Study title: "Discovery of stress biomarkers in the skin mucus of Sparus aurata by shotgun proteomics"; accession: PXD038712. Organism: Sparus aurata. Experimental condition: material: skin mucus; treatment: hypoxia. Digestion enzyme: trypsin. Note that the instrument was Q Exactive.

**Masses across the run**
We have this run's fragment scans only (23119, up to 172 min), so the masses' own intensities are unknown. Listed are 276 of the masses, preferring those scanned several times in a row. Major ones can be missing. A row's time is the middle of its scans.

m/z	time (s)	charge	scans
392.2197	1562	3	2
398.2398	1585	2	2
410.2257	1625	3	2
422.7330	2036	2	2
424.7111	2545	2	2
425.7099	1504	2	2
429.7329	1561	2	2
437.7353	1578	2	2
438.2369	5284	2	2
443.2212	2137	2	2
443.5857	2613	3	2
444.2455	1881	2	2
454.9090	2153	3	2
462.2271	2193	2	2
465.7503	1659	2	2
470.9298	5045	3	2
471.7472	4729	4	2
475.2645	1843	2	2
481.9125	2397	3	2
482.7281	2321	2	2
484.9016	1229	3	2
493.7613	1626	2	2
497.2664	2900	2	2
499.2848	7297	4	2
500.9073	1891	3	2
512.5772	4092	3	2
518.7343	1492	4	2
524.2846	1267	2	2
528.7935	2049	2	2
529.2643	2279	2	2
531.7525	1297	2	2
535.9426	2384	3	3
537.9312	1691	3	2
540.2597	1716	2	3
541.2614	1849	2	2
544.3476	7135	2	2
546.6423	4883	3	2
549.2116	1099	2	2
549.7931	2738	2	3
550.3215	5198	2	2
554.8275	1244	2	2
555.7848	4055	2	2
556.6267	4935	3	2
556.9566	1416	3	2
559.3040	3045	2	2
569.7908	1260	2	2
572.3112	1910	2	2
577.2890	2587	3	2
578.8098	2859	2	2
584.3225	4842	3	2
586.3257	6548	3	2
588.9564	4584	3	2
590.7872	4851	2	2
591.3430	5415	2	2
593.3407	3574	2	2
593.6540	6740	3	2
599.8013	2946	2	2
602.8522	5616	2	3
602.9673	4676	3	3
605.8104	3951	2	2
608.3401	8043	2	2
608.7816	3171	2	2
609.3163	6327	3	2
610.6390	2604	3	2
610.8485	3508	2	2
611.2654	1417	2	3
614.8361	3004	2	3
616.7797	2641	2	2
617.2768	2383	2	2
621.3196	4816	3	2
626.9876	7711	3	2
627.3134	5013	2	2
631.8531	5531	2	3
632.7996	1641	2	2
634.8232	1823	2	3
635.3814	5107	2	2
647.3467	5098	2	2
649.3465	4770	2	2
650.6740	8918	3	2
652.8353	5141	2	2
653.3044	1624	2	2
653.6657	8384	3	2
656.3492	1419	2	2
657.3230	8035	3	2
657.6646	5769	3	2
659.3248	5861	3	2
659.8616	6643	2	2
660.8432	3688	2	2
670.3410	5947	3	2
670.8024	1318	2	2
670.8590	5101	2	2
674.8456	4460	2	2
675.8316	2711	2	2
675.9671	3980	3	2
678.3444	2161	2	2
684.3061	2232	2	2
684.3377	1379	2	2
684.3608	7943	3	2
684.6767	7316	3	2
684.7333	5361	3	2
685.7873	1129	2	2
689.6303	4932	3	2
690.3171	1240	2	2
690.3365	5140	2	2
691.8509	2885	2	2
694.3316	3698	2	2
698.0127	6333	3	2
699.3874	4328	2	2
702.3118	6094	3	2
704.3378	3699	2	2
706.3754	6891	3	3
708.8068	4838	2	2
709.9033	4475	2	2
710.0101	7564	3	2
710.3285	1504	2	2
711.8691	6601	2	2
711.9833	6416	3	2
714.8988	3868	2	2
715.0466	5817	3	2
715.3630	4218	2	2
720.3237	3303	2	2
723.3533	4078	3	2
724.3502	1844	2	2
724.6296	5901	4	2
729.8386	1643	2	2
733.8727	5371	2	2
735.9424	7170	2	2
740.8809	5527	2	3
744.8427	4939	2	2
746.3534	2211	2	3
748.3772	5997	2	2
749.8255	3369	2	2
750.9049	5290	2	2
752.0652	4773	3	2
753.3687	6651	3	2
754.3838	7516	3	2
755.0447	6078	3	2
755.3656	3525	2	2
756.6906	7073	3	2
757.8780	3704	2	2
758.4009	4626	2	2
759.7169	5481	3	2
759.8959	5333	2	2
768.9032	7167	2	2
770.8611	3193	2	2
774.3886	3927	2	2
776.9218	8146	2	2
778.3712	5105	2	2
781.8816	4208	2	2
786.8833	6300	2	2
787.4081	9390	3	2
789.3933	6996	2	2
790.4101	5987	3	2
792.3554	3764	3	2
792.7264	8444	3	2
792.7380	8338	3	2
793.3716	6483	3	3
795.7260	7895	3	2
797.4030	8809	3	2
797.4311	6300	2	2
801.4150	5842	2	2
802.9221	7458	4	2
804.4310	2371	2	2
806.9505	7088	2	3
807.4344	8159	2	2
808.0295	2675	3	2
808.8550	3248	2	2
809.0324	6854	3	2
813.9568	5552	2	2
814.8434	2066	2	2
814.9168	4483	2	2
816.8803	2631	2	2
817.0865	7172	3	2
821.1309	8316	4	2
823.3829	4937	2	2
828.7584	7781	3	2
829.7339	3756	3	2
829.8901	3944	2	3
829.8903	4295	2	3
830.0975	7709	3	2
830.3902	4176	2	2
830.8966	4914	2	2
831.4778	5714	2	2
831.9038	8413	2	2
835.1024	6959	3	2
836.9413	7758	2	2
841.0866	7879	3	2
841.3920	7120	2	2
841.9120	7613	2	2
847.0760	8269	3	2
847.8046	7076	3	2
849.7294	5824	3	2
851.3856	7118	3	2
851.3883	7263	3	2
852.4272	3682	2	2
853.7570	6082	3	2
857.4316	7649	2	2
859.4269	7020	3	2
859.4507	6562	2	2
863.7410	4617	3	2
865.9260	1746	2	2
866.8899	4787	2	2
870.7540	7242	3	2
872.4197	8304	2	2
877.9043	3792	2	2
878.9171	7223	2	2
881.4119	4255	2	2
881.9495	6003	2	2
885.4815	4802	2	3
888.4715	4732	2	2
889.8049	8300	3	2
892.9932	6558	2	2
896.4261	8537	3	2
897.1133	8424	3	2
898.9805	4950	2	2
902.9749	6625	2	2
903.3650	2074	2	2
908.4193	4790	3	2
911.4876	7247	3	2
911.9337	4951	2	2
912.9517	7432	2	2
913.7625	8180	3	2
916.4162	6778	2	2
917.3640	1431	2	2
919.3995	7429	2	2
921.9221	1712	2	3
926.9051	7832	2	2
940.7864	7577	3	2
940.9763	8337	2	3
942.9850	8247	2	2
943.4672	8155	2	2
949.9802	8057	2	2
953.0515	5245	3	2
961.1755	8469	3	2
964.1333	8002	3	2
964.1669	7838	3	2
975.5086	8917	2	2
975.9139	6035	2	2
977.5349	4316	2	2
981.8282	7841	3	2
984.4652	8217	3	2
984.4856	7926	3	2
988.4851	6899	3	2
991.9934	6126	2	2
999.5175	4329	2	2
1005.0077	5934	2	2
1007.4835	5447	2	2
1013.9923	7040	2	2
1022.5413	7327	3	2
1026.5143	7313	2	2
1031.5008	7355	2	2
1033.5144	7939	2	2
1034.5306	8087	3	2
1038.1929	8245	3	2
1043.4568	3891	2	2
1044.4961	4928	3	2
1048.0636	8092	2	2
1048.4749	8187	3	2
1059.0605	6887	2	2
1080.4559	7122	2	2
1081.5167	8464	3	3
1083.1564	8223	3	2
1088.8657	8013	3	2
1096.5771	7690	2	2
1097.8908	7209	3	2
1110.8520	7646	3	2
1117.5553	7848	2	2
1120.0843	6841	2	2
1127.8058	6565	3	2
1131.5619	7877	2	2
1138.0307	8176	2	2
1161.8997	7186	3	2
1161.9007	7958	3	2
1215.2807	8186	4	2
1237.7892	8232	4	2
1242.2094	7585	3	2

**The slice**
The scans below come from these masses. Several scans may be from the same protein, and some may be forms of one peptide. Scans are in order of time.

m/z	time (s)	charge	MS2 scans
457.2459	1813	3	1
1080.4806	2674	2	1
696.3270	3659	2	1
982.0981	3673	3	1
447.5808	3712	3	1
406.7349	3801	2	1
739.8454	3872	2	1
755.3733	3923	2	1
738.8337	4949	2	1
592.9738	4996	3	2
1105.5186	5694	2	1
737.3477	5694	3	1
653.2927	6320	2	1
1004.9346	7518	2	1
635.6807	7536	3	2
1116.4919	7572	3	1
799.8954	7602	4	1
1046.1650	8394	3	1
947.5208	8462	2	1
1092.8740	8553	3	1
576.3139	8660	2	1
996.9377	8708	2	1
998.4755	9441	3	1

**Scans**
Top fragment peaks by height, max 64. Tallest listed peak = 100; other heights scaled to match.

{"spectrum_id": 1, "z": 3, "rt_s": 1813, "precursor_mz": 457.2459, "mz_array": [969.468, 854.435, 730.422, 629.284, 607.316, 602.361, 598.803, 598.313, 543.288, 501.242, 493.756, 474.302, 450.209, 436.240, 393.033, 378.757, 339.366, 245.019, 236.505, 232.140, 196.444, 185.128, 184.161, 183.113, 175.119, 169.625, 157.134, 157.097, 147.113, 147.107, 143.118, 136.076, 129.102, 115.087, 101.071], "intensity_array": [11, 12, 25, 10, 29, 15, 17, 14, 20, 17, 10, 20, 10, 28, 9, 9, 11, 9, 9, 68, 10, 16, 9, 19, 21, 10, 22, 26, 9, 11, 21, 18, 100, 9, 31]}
Assigned peaks:
175.119 y1
232.140 y2
501.242 y5
436.240 y8^2
493.756 y9^2
543.288 y10^2
607.316 y11^2
157.097 b2
598.313 b12^2
969.468 y9-17
598.803 y11-17^2
129.102 a2
101.071 imm. Q
Call: GVQVDTLRPGDGR (99%)
Protein: peptidylprolyl isomerase (LOC115572251, A0A671TUY9)

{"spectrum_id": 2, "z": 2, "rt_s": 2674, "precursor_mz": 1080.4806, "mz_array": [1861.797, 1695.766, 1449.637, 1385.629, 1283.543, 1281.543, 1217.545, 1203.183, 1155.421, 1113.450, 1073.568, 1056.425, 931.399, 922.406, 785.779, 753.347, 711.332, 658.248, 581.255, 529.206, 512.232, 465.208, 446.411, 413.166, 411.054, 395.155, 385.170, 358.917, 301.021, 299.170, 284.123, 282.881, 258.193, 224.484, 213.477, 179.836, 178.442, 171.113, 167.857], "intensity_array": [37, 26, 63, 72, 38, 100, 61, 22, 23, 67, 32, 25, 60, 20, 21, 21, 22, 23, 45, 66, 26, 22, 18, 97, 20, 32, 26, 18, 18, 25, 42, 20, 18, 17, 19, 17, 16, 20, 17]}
Assigned peaks:
529.206 y4
658.248 y5
1056.425 y9
1113.450 y10
1281.543 y12
1449.637 y14
1861.797 y18
931.399 y18^2
171.113 b2
299.170 b3
711.332 b7
465.208 y4-64
1217.545 y12-64
1385.629 y14-64
922.406 y18-18^2
284.123 int PAD
413.166 int PADE
581.255 int PADEPA
Call: VAQPADEPAPAGPVSDEPM(ox)EH (90%)
Protein: Proteasome subunit alpha type (PSMA1, A0A671YN64)

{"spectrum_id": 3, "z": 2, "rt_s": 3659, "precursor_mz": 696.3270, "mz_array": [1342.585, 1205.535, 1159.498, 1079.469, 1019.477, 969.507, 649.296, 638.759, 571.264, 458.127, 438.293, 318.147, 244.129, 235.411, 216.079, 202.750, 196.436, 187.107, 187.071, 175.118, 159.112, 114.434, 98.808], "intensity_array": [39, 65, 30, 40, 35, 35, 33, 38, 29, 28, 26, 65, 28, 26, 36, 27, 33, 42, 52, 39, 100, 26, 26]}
Assigned peaks:
175.118 y1
649.296 y5
1019.477 y8
1205.535 y10
187.107 b2
244.129 b3
159.112 a2
Call: SVGELQEMEVDR (90%)
Protein: Protein phosphatase 1 regulatory subunit 7 (ppp1r7, A0A671UUD8)

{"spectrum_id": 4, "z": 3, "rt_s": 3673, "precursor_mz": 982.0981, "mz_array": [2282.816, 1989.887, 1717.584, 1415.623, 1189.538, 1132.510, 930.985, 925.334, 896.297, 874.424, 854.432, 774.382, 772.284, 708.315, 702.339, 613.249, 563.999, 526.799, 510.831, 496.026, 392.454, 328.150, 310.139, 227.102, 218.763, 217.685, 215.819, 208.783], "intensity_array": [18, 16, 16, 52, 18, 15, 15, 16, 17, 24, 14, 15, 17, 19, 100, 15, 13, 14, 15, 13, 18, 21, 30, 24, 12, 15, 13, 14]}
Assigned peaks:
702.339 y7
874.424 y9
1132.510 y11
1189.538 y12
1415.623 y14
708.315 y14^2
613.249 b6-18
227.102 int PE
310.139 int PET-18
328.150 int PET
Call: DEVSEAEQTAAPETAPEGEETAPAGSENK (60%); alternatively another sequence or form (40%)
Protein: SERPINE1 mRNA binding protein 1b (serbp1b, A0A671UR89), if the peptide is right

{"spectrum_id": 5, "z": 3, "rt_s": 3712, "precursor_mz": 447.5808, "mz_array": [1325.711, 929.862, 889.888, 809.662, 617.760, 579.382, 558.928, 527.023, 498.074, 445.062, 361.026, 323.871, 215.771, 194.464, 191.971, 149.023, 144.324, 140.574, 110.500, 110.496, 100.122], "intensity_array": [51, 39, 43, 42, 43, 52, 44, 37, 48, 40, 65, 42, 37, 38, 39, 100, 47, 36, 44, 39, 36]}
Assigned peaks: none
Call: no confident match

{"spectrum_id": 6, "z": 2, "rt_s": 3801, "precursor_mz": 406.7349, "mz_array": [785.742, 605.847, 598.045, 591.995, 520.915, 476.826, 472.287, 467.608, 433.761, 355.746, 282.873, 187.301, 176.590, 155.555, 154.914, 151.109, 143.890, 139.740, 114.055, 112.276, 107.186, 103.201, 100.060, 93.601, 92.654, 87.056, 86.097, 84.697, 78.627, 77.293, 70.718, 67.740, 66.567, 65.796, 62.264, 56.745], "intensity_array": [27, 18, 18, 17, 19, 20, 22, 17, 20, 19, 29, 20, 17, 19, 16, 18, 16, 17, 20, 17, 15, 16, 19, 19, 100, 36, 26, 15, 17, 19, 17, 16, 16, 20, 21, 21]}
Assigned peaks:
472.287 y4
114.055 b1
86.097 imm. L/I
87.056 imm. N
Call: (ac)-ANIPLSR (45%); alternatively (ac)-ANIPISR (45%)
Protein: Glucose-6-phosphate 1-dehydrogenase (G6PD, A0A671W2T6)

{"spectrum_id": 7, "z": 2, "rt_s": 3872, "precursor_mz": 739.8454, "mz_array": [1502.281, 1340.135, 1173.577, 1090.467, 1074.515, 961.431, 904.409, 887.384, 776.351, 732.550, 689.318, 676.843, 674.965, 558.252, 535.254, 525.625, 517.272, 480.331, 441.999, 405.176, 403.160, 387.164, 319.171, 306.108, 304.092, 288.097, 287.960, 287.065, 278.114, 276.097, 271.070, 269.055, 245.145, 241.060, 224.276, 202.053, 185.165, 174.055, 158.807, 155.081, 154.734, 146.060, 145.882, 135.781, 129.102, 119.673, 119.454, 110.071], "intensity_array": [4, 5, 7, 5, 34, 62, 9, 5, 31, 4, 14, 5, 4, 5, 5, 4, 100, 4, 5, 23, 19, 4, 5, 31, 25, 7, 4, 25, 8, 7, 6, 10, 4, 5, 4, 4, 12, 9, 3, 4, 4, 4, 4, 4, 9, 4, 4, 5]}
Assigned peaks:
1074.515 y10
1173.577 y11
306.108 b3
405.176 b4
1090.467 b11
288.097 b3-18
387.164 b4-18
278.114 a3
Call: MSSVASSVEDPDVR (60%); alternatively another sequence or form (40%)
Protein: Transmembrane protein 63A (tmem63a, A0A671X3T9), if the peptide is right

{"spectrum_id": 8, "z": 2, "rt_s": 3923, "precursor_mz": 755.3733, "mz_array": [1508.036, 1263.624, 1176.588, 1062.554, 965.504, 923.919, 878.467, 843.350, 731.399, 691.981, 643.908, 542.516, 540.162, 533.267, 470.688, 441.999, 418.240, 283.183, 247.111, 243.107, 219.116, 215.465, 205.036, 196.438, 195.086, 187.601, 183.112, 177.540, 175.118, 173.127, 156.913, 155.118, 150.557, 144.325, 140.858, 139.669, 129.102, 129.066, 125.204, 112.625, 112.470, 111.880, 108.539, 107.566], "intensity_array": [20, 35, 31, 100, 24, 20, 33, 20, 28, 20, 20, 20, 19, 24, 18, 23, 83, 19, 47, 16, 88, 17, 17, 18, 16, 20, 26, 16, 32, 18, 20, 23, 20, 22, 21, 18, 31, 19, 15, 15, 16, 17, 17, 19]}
Assigned peaks:
175.118 y1
418.240 y4
533.267 y5
731.399 y7
878.467 y8
965.504 y9
1062.554 y10
1176.588 y11
1263.624 y12
247.111 b2
183.112 b2-64
219.116 a2
Call: M(ox)VSNPSFVVDGVSR (99%)
Protein: Zgc:136872 (LOC115565930, A0A671WTC6)

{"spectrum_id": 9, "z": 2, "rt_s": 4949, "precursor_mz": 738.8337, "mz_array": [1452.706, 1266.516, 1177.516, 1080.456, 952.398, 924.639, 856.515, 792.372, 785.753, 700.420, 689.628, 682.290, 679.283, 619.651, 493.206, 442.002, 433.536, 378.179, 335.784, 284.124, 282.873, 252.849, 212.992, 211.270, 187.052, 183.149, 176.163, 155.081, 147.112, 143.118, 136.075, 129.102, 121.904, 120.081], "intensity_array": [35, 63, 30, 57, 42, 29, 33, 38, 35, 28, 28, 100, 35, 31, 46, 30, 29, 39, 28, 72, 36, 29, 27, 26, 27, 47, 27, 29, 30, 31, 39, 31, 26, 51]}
Assigned peaks:
147.112 y1
378.179 y3
493.206 y4
679.283 y5
792.372 y6
952.398 y7
1080.456 y9
1266.516 y11
682.290 y12^2
129.102 y1-18
183.149 a2
284.124 int PGE
Call: LPGEGAC(cam)LWDAC(cam)K (99%)
Protein: Phosphoribosylformylglycinamidine synthase (PFAS, A0A671VX58)

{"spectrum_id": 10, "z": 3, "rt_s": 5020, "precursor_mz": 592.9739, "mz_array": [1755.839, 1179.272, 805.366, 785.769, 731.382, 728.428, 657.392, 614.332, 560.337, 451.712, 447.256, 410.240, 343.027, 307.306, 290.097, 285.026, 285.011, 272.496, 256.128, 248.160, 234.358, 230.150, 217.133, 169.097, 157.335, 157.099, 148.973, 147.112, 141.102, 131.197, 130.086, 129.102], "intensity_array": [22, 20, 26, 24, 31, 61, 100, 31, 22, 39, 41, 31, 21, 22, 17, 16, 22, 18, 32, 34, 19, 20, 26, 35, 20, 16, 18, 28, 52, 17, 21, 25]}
Assigned peaks:
147.112 y1
248.160 y2
447.256 y4
560.337 y5
657.392 y6
728.428 y7
614.332 y11^2
731.382 y13^2
129.102 y1-18
130.086 y1-17
230.150 y2-18
217.133 a2
141.102 int PA-28
169.097 int PA
256.128 int PAS
410.240 int PIAQ
Call: FPASFFNTHAPIAQTK (99%)
Protein: Zgc:136872 (LOC115565930, A0A671WTC6)

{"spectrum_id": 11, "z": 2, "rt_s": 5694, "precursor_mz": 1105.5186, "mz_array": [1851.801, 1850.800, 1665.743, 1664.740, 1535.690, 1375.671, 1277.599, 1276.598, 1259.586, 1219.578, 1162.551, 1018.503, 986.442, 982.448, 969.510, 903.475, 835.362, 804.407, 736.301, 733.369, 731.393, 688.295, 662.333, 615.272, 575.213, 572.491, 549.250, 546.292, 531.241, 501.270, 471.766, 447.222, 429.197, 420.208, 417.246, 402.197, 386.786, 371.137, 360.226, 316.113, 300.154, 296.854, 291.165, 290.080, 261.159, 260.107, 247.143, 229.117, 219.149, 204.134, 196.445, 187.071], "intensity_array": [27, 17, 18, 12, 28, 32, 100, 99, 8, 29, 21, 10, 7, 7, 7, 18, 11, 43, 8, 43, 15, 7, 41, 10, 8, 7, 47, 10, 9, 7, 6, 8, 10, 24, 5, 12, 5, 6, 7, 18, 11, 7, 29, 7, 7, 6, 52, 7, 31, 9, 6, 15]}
Assigned peaks:
204.134 y2
291.165 y3
420.208 y4
549.250 y5
662.333 y6
733.369 y7
804.407 y8
903.475 y9
1018.503 y10
1162.551 y12
1219.578 y13
1276.598 y14
1375.671 y15
1535.690 y16
1664.740 y17
1850.800 y19
982.448 y20^2
247.143 b2
360.226 b3
417.246 b4
546.292 b5
835.362 b7
402.197 y4-18
531.241 y5-18
219.149 a2
187.071 int GE
260.107 int C(cam)V
261.159 int FI
290.080 int EC(cam)
300.154 int IGE
316.113 int GEE
429.197 int IGEE
447.222 int FIGE
1277.599 y14 isotope
1665.743 y17 isotope
1851.801 y19 isotope
Call: VFIGEEC(cam)VGGGSDVAALEESGK (99%)
Protein: Glutaredoxin (thioltransferase) (GLRX, A0A671U4I7)

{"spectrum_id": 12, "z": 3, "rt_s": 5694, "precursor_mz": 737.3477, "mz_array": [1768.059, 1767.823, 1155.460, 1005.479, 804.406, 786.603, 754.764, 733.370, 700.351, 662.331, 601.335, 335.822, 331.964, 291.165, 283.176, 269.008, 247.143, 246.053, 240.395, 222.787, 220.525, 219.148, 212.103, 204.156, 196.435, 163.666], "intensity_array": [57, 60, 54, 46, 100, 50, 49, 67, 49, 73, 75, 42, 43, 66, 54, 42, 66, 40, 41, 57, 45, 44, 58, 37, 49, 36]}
The same neutral mass as scan 11, at another charge and at about the same time. Shared peaks include that scan's b2, y3, y6, y7 and y8.
Assigned peaks:
291.165 y3
662.331 y6
733.370 y7
804.406 y8
247.143 b2
219.148 a2
Call: VFIGEEC(cam)VGGGSDVAALEESGK (60%); alternatively another sequence or form (40%)
Protein: Glutaredoxin (thioltransferase) (GLRX, A0A671U4I7), if the peptide is right

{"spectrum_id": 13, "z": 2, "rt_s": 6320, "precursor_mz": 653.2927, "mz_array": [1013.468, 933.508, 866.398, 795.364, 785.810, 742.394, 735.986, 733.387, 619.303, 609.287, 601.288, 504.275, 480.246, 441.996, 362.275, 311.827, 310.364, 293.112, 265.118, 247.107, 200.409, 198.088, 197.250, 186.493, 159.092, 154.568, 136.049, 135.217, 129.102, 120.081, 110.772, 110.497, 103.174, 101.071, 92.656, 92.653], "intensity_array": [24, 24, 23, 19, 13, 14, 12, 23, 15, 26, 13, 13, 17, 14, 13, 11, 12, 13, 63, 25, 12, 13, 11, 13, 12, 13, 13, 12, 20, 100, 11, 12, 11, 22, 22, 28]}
Assigned peaks:
480.246 y4
609.287 y5
795.364 y6
866.398 y7
1013.468 y8
293.112 b2
129.102 y1-18
265.118 a2
120.081 imm. F
159.092 imm. W
Call: EYFAWEGEFK (99%)
Protein: Eukaryotic translation elongation factor 1 gamma (EEF1G, A0A671VRJ6)

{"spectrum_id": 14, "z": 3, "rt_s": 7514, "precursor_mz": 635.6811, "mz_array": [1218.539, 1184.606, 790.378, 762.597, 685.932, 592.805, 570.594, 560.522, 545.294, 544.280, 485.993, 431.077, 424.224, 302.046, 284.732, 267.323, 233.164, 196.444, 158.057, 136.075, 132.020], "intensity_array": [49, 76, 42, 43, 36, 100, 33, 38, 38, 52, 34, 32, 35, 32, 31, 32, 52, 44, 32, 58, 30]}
Assigned peaks:
790.378 y6
544.280 y9^2
1184.606 y10
592.805 y10^2
424.224 b3
233.164 a2
136.075 imm. Y
Call: LFYLALPPTVYHDVTR (90%)
Protein: Glucose-6-phosphate 1-dehydrogenase (G6PD, A0A671W2T6)

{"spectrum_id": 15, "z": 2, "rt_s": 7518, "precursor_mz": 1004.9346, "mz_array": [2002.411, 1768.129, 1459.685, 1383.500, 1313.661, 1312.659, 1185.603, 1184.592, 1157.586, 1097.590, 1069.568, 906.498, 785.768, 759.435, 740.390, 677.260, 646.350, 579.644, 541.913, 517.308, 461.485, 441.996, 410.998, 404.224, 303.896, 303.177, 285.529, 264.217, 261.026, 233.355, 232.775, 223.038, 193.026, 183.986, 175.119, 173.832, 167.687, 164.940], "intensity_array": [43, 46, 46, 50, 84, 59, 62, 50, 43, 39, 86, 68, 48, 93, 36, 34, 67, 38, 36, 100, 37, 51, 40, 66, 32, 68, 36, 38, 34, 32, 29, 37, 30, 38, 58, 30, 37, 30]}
Assigned peaks:
175.119 y1
303.177 y3
404.224 y4
517.308 y5
646.350 y6
759.435 y7
906.498 y8
1069.568 y9
1184.592 y10
1312.659 y11
1459.685 y12
1185.603 y10 isotope
1313.661 y11 isotope
Call: SDMDTM(ox)QDYFLELTGAR (85%); alternatively SDM(ox)DTMQDYFLELTGAR (10%)
Protein: Glutaredoxin (thioltransferase) (GLRX, A0A671U4I7)

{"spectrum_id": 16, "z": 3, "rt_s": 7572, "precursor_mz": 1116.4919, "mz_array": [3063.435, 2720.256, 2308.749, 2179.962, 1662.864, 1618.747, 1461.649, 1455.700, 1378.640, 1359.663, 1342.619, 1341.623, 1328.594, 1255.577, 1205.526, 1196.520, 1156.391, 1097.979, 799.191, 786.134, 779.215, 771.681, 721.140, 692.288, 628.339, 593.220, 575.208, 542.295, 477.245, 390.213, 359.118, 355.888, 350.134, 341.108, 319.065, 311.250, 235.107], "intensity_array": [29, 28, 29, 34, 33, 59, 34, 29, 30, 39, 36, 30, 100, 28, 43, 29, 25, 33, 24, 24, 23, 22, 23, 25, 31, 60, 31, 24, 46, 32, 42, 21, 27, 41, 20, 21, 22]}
Assigned peaks:
390.213 y3
477.245 y4
1359.663 y13
1618.747 y16
1097.979 y21^2
1205.526 y23^2
1328.594 y25^2
359.118 b4
593.220 b6
692.288 b7
1196.520 y23-18^2
341.108 b4-18
575.208 b6-18
235.107 int YA
350.134 int ADY
Call: N(deam)GADYAVFVNTGQEFDGSDSGARPDEAVSWGK (85%); alternatively another sequence or form (15%)
Protein: deoxyhypusine synthase (DHPS, A0A671WRX9)

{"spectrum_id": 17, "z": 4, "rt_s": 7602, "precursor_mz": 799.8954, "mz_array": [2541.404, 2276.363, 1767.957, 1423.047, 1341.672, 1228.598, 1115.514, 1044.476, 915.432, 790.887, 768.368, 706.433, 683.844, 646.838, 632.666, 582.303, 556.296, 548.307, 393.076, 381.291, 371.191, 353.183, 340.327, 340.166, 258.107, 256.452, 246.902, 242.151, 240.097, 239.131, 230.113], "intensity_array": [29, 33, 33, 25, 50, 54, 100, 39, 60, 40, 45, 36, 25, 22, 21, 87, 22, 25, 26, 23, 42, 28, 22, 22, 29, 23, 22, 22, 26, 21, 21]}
Assigned peaks:
582.303 y4
768.368 y6
915.432 y7
1044.476 y8
1115.514 y9
1228.598 y10
1341.672 y11
230.113 int QE-28
240.097 int QE-18
258.107 int QE
353.183 int QEL-18
371.191 int QEL
Call: LAAAQEPPGFGESWRQELLAEFGEPYFR picked at isotope +1 (90%)
Protein: Uracil-DNA glycosylase (UNG, A0A671XGT1)

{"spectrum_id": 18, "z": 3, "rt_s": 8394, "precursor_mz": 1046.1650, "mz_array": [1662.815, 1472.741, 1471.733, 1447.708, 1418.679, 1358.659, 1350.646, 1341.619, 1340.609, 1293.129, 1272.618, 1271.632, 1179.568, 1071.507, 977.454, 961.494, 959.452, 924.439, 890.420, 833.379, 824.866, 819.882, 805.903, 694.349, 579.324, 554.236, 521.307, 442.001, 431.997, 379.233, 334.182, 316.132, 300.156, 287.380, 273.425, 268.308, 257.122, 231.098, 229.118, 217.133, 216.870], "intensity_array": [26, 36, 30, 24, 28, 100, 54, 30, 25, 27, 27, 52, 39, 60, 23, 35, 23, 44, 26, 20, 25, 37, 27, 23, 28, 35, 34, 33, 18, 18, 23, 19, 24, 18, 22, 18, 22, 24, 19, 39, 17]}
Assigned peaks:
579.324 y4
694.349 y5
924.439 y7
1071.507 y8
1271.632 y10
1358.659 y11
1471.733 y12
554.236 b5
1340.609 b12
833.379 b15^2
1341.619 y11-17
890.420 y15-17^2
824.866 b15-17^2
217.133 a2
229.118 int DL
231.098 int TE
1472.741 y12 isotope
Call: PFGHDLQSSEELSTHLSSLFTEDQIYR (90%)
Protein: Glucose-6-phosphate 1-dehydrogenase (G6PD, A0A671W2T6)

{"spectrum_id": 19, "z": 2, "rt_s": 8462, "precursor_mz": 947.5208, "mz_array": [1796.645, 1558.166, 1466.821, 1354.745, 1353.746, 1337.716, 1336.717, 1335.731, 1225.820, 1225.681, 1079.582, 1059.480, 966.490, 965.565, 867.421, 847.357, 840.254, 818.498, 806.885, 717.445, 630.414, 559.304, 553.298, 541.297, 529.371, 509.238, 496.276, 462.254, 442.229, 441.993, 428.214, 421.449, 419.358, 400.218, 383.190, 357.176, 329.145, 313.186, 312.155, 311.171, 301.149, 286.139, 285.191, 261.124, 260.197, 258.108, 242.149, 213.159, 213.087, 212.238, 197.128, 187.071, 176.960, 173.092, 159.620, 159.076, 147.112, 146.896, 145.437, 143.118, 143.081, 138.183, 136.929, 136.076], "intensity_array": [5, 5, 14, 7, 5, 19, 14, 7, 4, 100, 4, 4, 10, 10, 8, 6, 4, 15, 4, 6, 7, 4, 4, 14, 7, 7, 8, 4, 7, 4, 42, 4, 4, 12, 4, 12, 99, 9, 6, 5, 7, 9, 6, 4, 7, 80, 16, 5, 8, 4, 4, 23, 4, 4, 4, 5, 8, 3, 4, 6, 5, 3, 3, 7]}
Assigned peaks:
147.112 y1
260.197 y2
529.371 y5
630.414 y6
717.445 y7
818.498 y8
965.565 y9
1225.681 y11
1353.746 y12
1466.821 y13
187.071 b2
258.108 b3
329.145 b4
428.214 b5
541.297 b6
1335.731 y12-18
1336.717 y12-17
159.076 a2
301.149 a4
400.218 a5
143.081 int AA
213.159 int VL
242.149 int LQ
261.124 int PY
313.186 int AAAV
509.238 int PYFT
136.076 imm. Y
1337.716 y12-17 isotope
1354.745 y12 isotope
Call: DAAAVLQPYFTSTGLVIK (99%)
Protein: Cytoplasmic dynein 1 heavy chain 1 (DYNC1H1, A0A671V6I0)

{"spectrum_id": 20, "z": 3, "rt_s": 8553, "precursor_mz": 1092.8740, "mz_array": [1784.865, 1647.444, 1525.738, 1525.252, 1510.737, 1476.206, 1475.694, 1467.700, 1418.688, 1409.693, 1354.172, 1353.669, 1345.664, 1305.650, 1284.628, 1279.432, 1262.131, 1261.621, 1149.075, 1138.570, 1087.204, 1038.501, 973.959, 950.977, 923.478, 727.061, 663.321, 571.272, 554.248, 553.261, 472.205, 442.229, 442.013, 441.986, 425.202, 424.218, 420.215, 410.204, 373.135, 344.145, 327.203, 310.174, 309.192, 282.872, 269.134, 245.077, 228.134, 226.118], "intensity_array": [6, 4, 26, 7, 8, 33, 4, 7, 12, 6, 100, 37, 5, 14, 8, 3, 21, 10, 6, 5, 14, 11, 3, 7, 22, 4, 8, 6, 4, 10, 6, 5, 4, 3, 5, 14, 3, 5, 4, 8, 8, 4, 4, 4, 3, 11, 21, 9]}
Assigned peaks:
663.321 y5
923.478 y7
1038.501 y8
1284.628 y10
1510.737 y12
950.977 y15^2
1149.075 y19^2
1353.669 y23^2
1475.694 y25^2
1525.252 y26^2
228.134 b2
327.203 b3
442.229 b4
571.272 b5
1261.621 b12
1409.693 y24-17^2
309.192 b3-18
310.174 b3-17
424.218 b4-18
425.202 b4-17
553.261 b5-18
554.248 b5-17
1087.204 precursor-17^3
226.118 int PQ
245.077 int DE
344.145 int VDE
410.204 int PSPQ
1354.172 y23^2 isotope
Call: QVVDEPSPQLPADRFSPEFVDFISQC(cam)LR (90%)
Protein: mitogen-activated protein kinase kinase (MAP2K6, A0A671YP90)

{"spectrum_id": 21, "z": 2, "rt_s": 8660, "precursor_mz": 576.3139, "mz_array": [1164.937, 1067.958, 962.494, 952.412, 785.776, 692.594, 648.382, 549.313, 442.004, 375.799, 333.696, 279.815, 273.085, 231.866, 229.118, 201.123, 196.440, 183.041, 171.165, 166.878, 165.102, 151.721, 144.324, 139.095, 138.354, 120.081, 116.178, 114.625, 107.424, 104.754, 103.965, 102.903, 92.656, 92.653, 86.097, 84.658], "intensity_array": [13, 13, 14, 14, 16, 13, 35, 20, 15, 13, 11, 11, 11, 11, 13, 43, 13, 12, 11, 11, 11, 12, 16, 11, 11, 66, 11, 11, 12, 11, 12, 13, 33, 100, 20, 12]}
Assigned peaks:
549.313 y4
648.382 y5
229.118 b2
201.123 a2
86.097 imm. L/I
120.081 imm. F
Call: DLFQVLFNR (90%)
Protein: Cytoplasmic dynein 1 heavy chain 1 (DYNC1H1, A0A671V6I0)

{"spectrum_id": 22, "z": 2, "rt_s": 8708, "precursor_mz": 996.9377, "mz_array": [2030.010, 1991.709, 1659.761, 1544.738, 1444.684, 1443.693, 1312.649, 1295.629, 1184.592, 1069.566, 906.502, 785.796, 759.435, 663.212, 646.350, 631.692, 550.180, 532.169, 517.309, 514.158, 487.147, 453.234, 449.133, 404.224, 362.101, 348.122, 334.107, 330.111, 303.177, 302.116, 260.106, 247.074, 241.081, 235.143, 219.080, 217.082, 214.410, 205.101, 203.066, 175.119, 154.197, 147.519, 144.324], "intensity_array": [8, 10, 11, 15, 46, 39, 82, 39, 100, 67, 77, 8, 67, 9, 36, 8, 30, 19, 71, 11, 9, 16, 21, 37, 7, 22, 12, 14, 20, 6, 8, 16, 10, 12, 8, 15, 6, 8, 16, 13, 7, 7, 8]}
Against scan 15, the neutral mass is about 15.99 Da lighter. Recurring here: scan 15's y4, y5, y6, y7, y8, y9, y10 and y11. Moved by the same mass: that scan's y12 to 1443.693.
Assigned peaks:
175.119 y1
303.177 y3
404.224 y4
517.309 y5
646.350 y6
759.435 y7
906.502 y8
1069.566 y9
1184.592 y10
1312.649 y11
1443.693 y12
1544.738 y13
1659.761 y14
203.066 b2
334.107 b3
449.133 b4
550.180 b5
1295.629 y11-17
532.169 b5-18
663.212 b6-18
217.082 int DT
219.080 int DM-28
247.074 int DM
260.106 int MQ
330.111 int MDT-18
348.122 int MDT
362.101 int DMD
1444.684 y12 isotope
Call: SDMDTMQDYFLELTGAR (99%)
Protein: Glutaredoxin (thioltransferase) (GLRX, A0A671U4I7)

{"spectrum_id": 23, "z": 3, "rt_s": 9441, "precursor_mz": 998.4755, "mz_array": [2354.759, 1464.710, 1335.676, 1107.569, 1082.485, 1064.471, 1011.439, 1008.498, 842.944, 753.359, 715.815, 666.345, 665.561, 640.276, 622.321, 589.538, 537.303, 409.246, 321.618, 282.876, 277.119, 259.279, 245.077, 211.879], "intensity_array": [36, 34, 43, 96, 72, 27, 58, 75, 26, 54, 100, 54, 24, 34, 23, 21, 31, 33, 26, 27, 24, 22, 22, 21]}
Assigned peaks:
409.246 y3
537.303 y4
666.345 y5
1008.498 y8
1107.569 y9
1335.676 y11
1464.710 y12
640.276 b7
753.359 b8
1011.439 b10
1082.485 b11
1064.471 b11-18
245.077 int ED
Call: MPDGPAALEEAYNAVEDIVNEVEQYVK (90%)
Protein: Cytoplasmic dynein 1 heavy chain 1 (DYNC1H1, A0A671V6I0)

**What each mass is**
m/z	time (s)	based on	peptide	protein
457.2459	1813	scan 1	GVQVDTLRPGDGR	peptidylprolyl isomerase (A0A671TUY9)
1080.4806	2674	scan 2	VAQPADEPAPAGPVSDEPM(ox)EH	PSMA1
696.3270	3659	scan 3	SVGELQEMEVDR	ppp1r7
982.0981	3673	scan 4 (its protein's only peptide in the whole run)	DEVSEAEQTAAPETAPEGEETAPAGSENK (uncertain)	serbp1b, if the peptide is right (rests on one peptide)
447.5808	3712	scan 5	unknown	-
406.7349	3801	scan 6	(ac)-ANIPLSR (I or L uncertain)	G6PD
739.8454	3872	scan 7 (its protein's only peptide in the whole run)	MSSVASSVEDPDVR (uncertain)	tmem63a, if the peptide is right (rests on one peptide)
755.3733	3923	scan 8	M(ox)VSNPSFVVDGVSR	Zgc:136872 (A0A671WTC6)
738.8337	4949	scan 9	LPGEGAC(cam)LWDAC(cam)K	PFAS
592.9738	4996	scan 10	FPASFFNTHAPIAQTK	Zgc:136872 (A0A671WTC6)
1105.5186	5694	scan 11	VFIGEEC(cam)VGGGSDVAALEESGK	GLRX
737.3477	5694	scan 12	VFIGEEC(cam)VGGGSDVAALEESGK (uncertain)	GLRX, if the peptide is right
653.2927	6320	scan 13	EYFAWEGEFK	EEF1G
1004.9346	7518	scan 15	SDMDTM(ox)QDYFLELTGAR (site uncertain)	GLRX
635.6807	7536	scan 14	LFYLALPPTVYHDVTR	G6PD
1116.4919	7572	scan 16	N(deam)GADYAVFVNTGQEFDGSDSGARPDEAVSWGK	DHPS
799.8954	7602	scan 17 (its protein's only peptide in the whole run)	LAAAQEPPGFGESWRQELLAEFGEPYFR picked at isotope +1	UNG (rests on one peptide)
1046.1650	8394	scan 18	PFGHDLQSSEELSTHLSSLFTEDQIYR	G6PD
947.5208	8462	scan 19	DAAAVLQPYFTSTGLVIK	DYNC1H1
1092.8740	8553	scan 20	QVVDEPSPQLPADRFSPEFVDFISQC(cam)LR	MAP2K6
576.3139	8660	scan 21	DLFQVLFNR	DYNC1H1
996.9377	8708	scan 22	SDMDTMQDYFLELTGAR	GLRX
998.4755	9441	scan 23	MPDGPAALEEAYNAVEDIVNEVEQYVK	DYNC1H1

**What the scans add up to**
- Scans 6, 14 and 18: 3 peptides of Glucose-6-phosphate 1-dehydrogenase (G6PD, A0A671W2T6). These scans cover residues 28-34, 162-177 and 199-225 of its 542 residues.
- Scans 8 and 10: 2 peptides of Zgc:136872 (LOC115565930, A0A671WTC6). These scans cover residues 81-94 and 442-457 of its 628 residues.
- Scans 11, 15 and 22: 2 peptides of Glutaredoxin (thioltransferase) (GLRX, A0A671U4I7). These scans cover residues 52-68 and 73-94 of its 106 residues. Scan 12 may belong here too.
- Scans 19, 21 and 23: 3 peptides of Cytoplasmic dynein 1 heavy chain 1 (DYNC1H1, A0A671V6I0). These scans cover residues 1024-1050, 2414-2431 and 3858-3866 of its 4640 residues.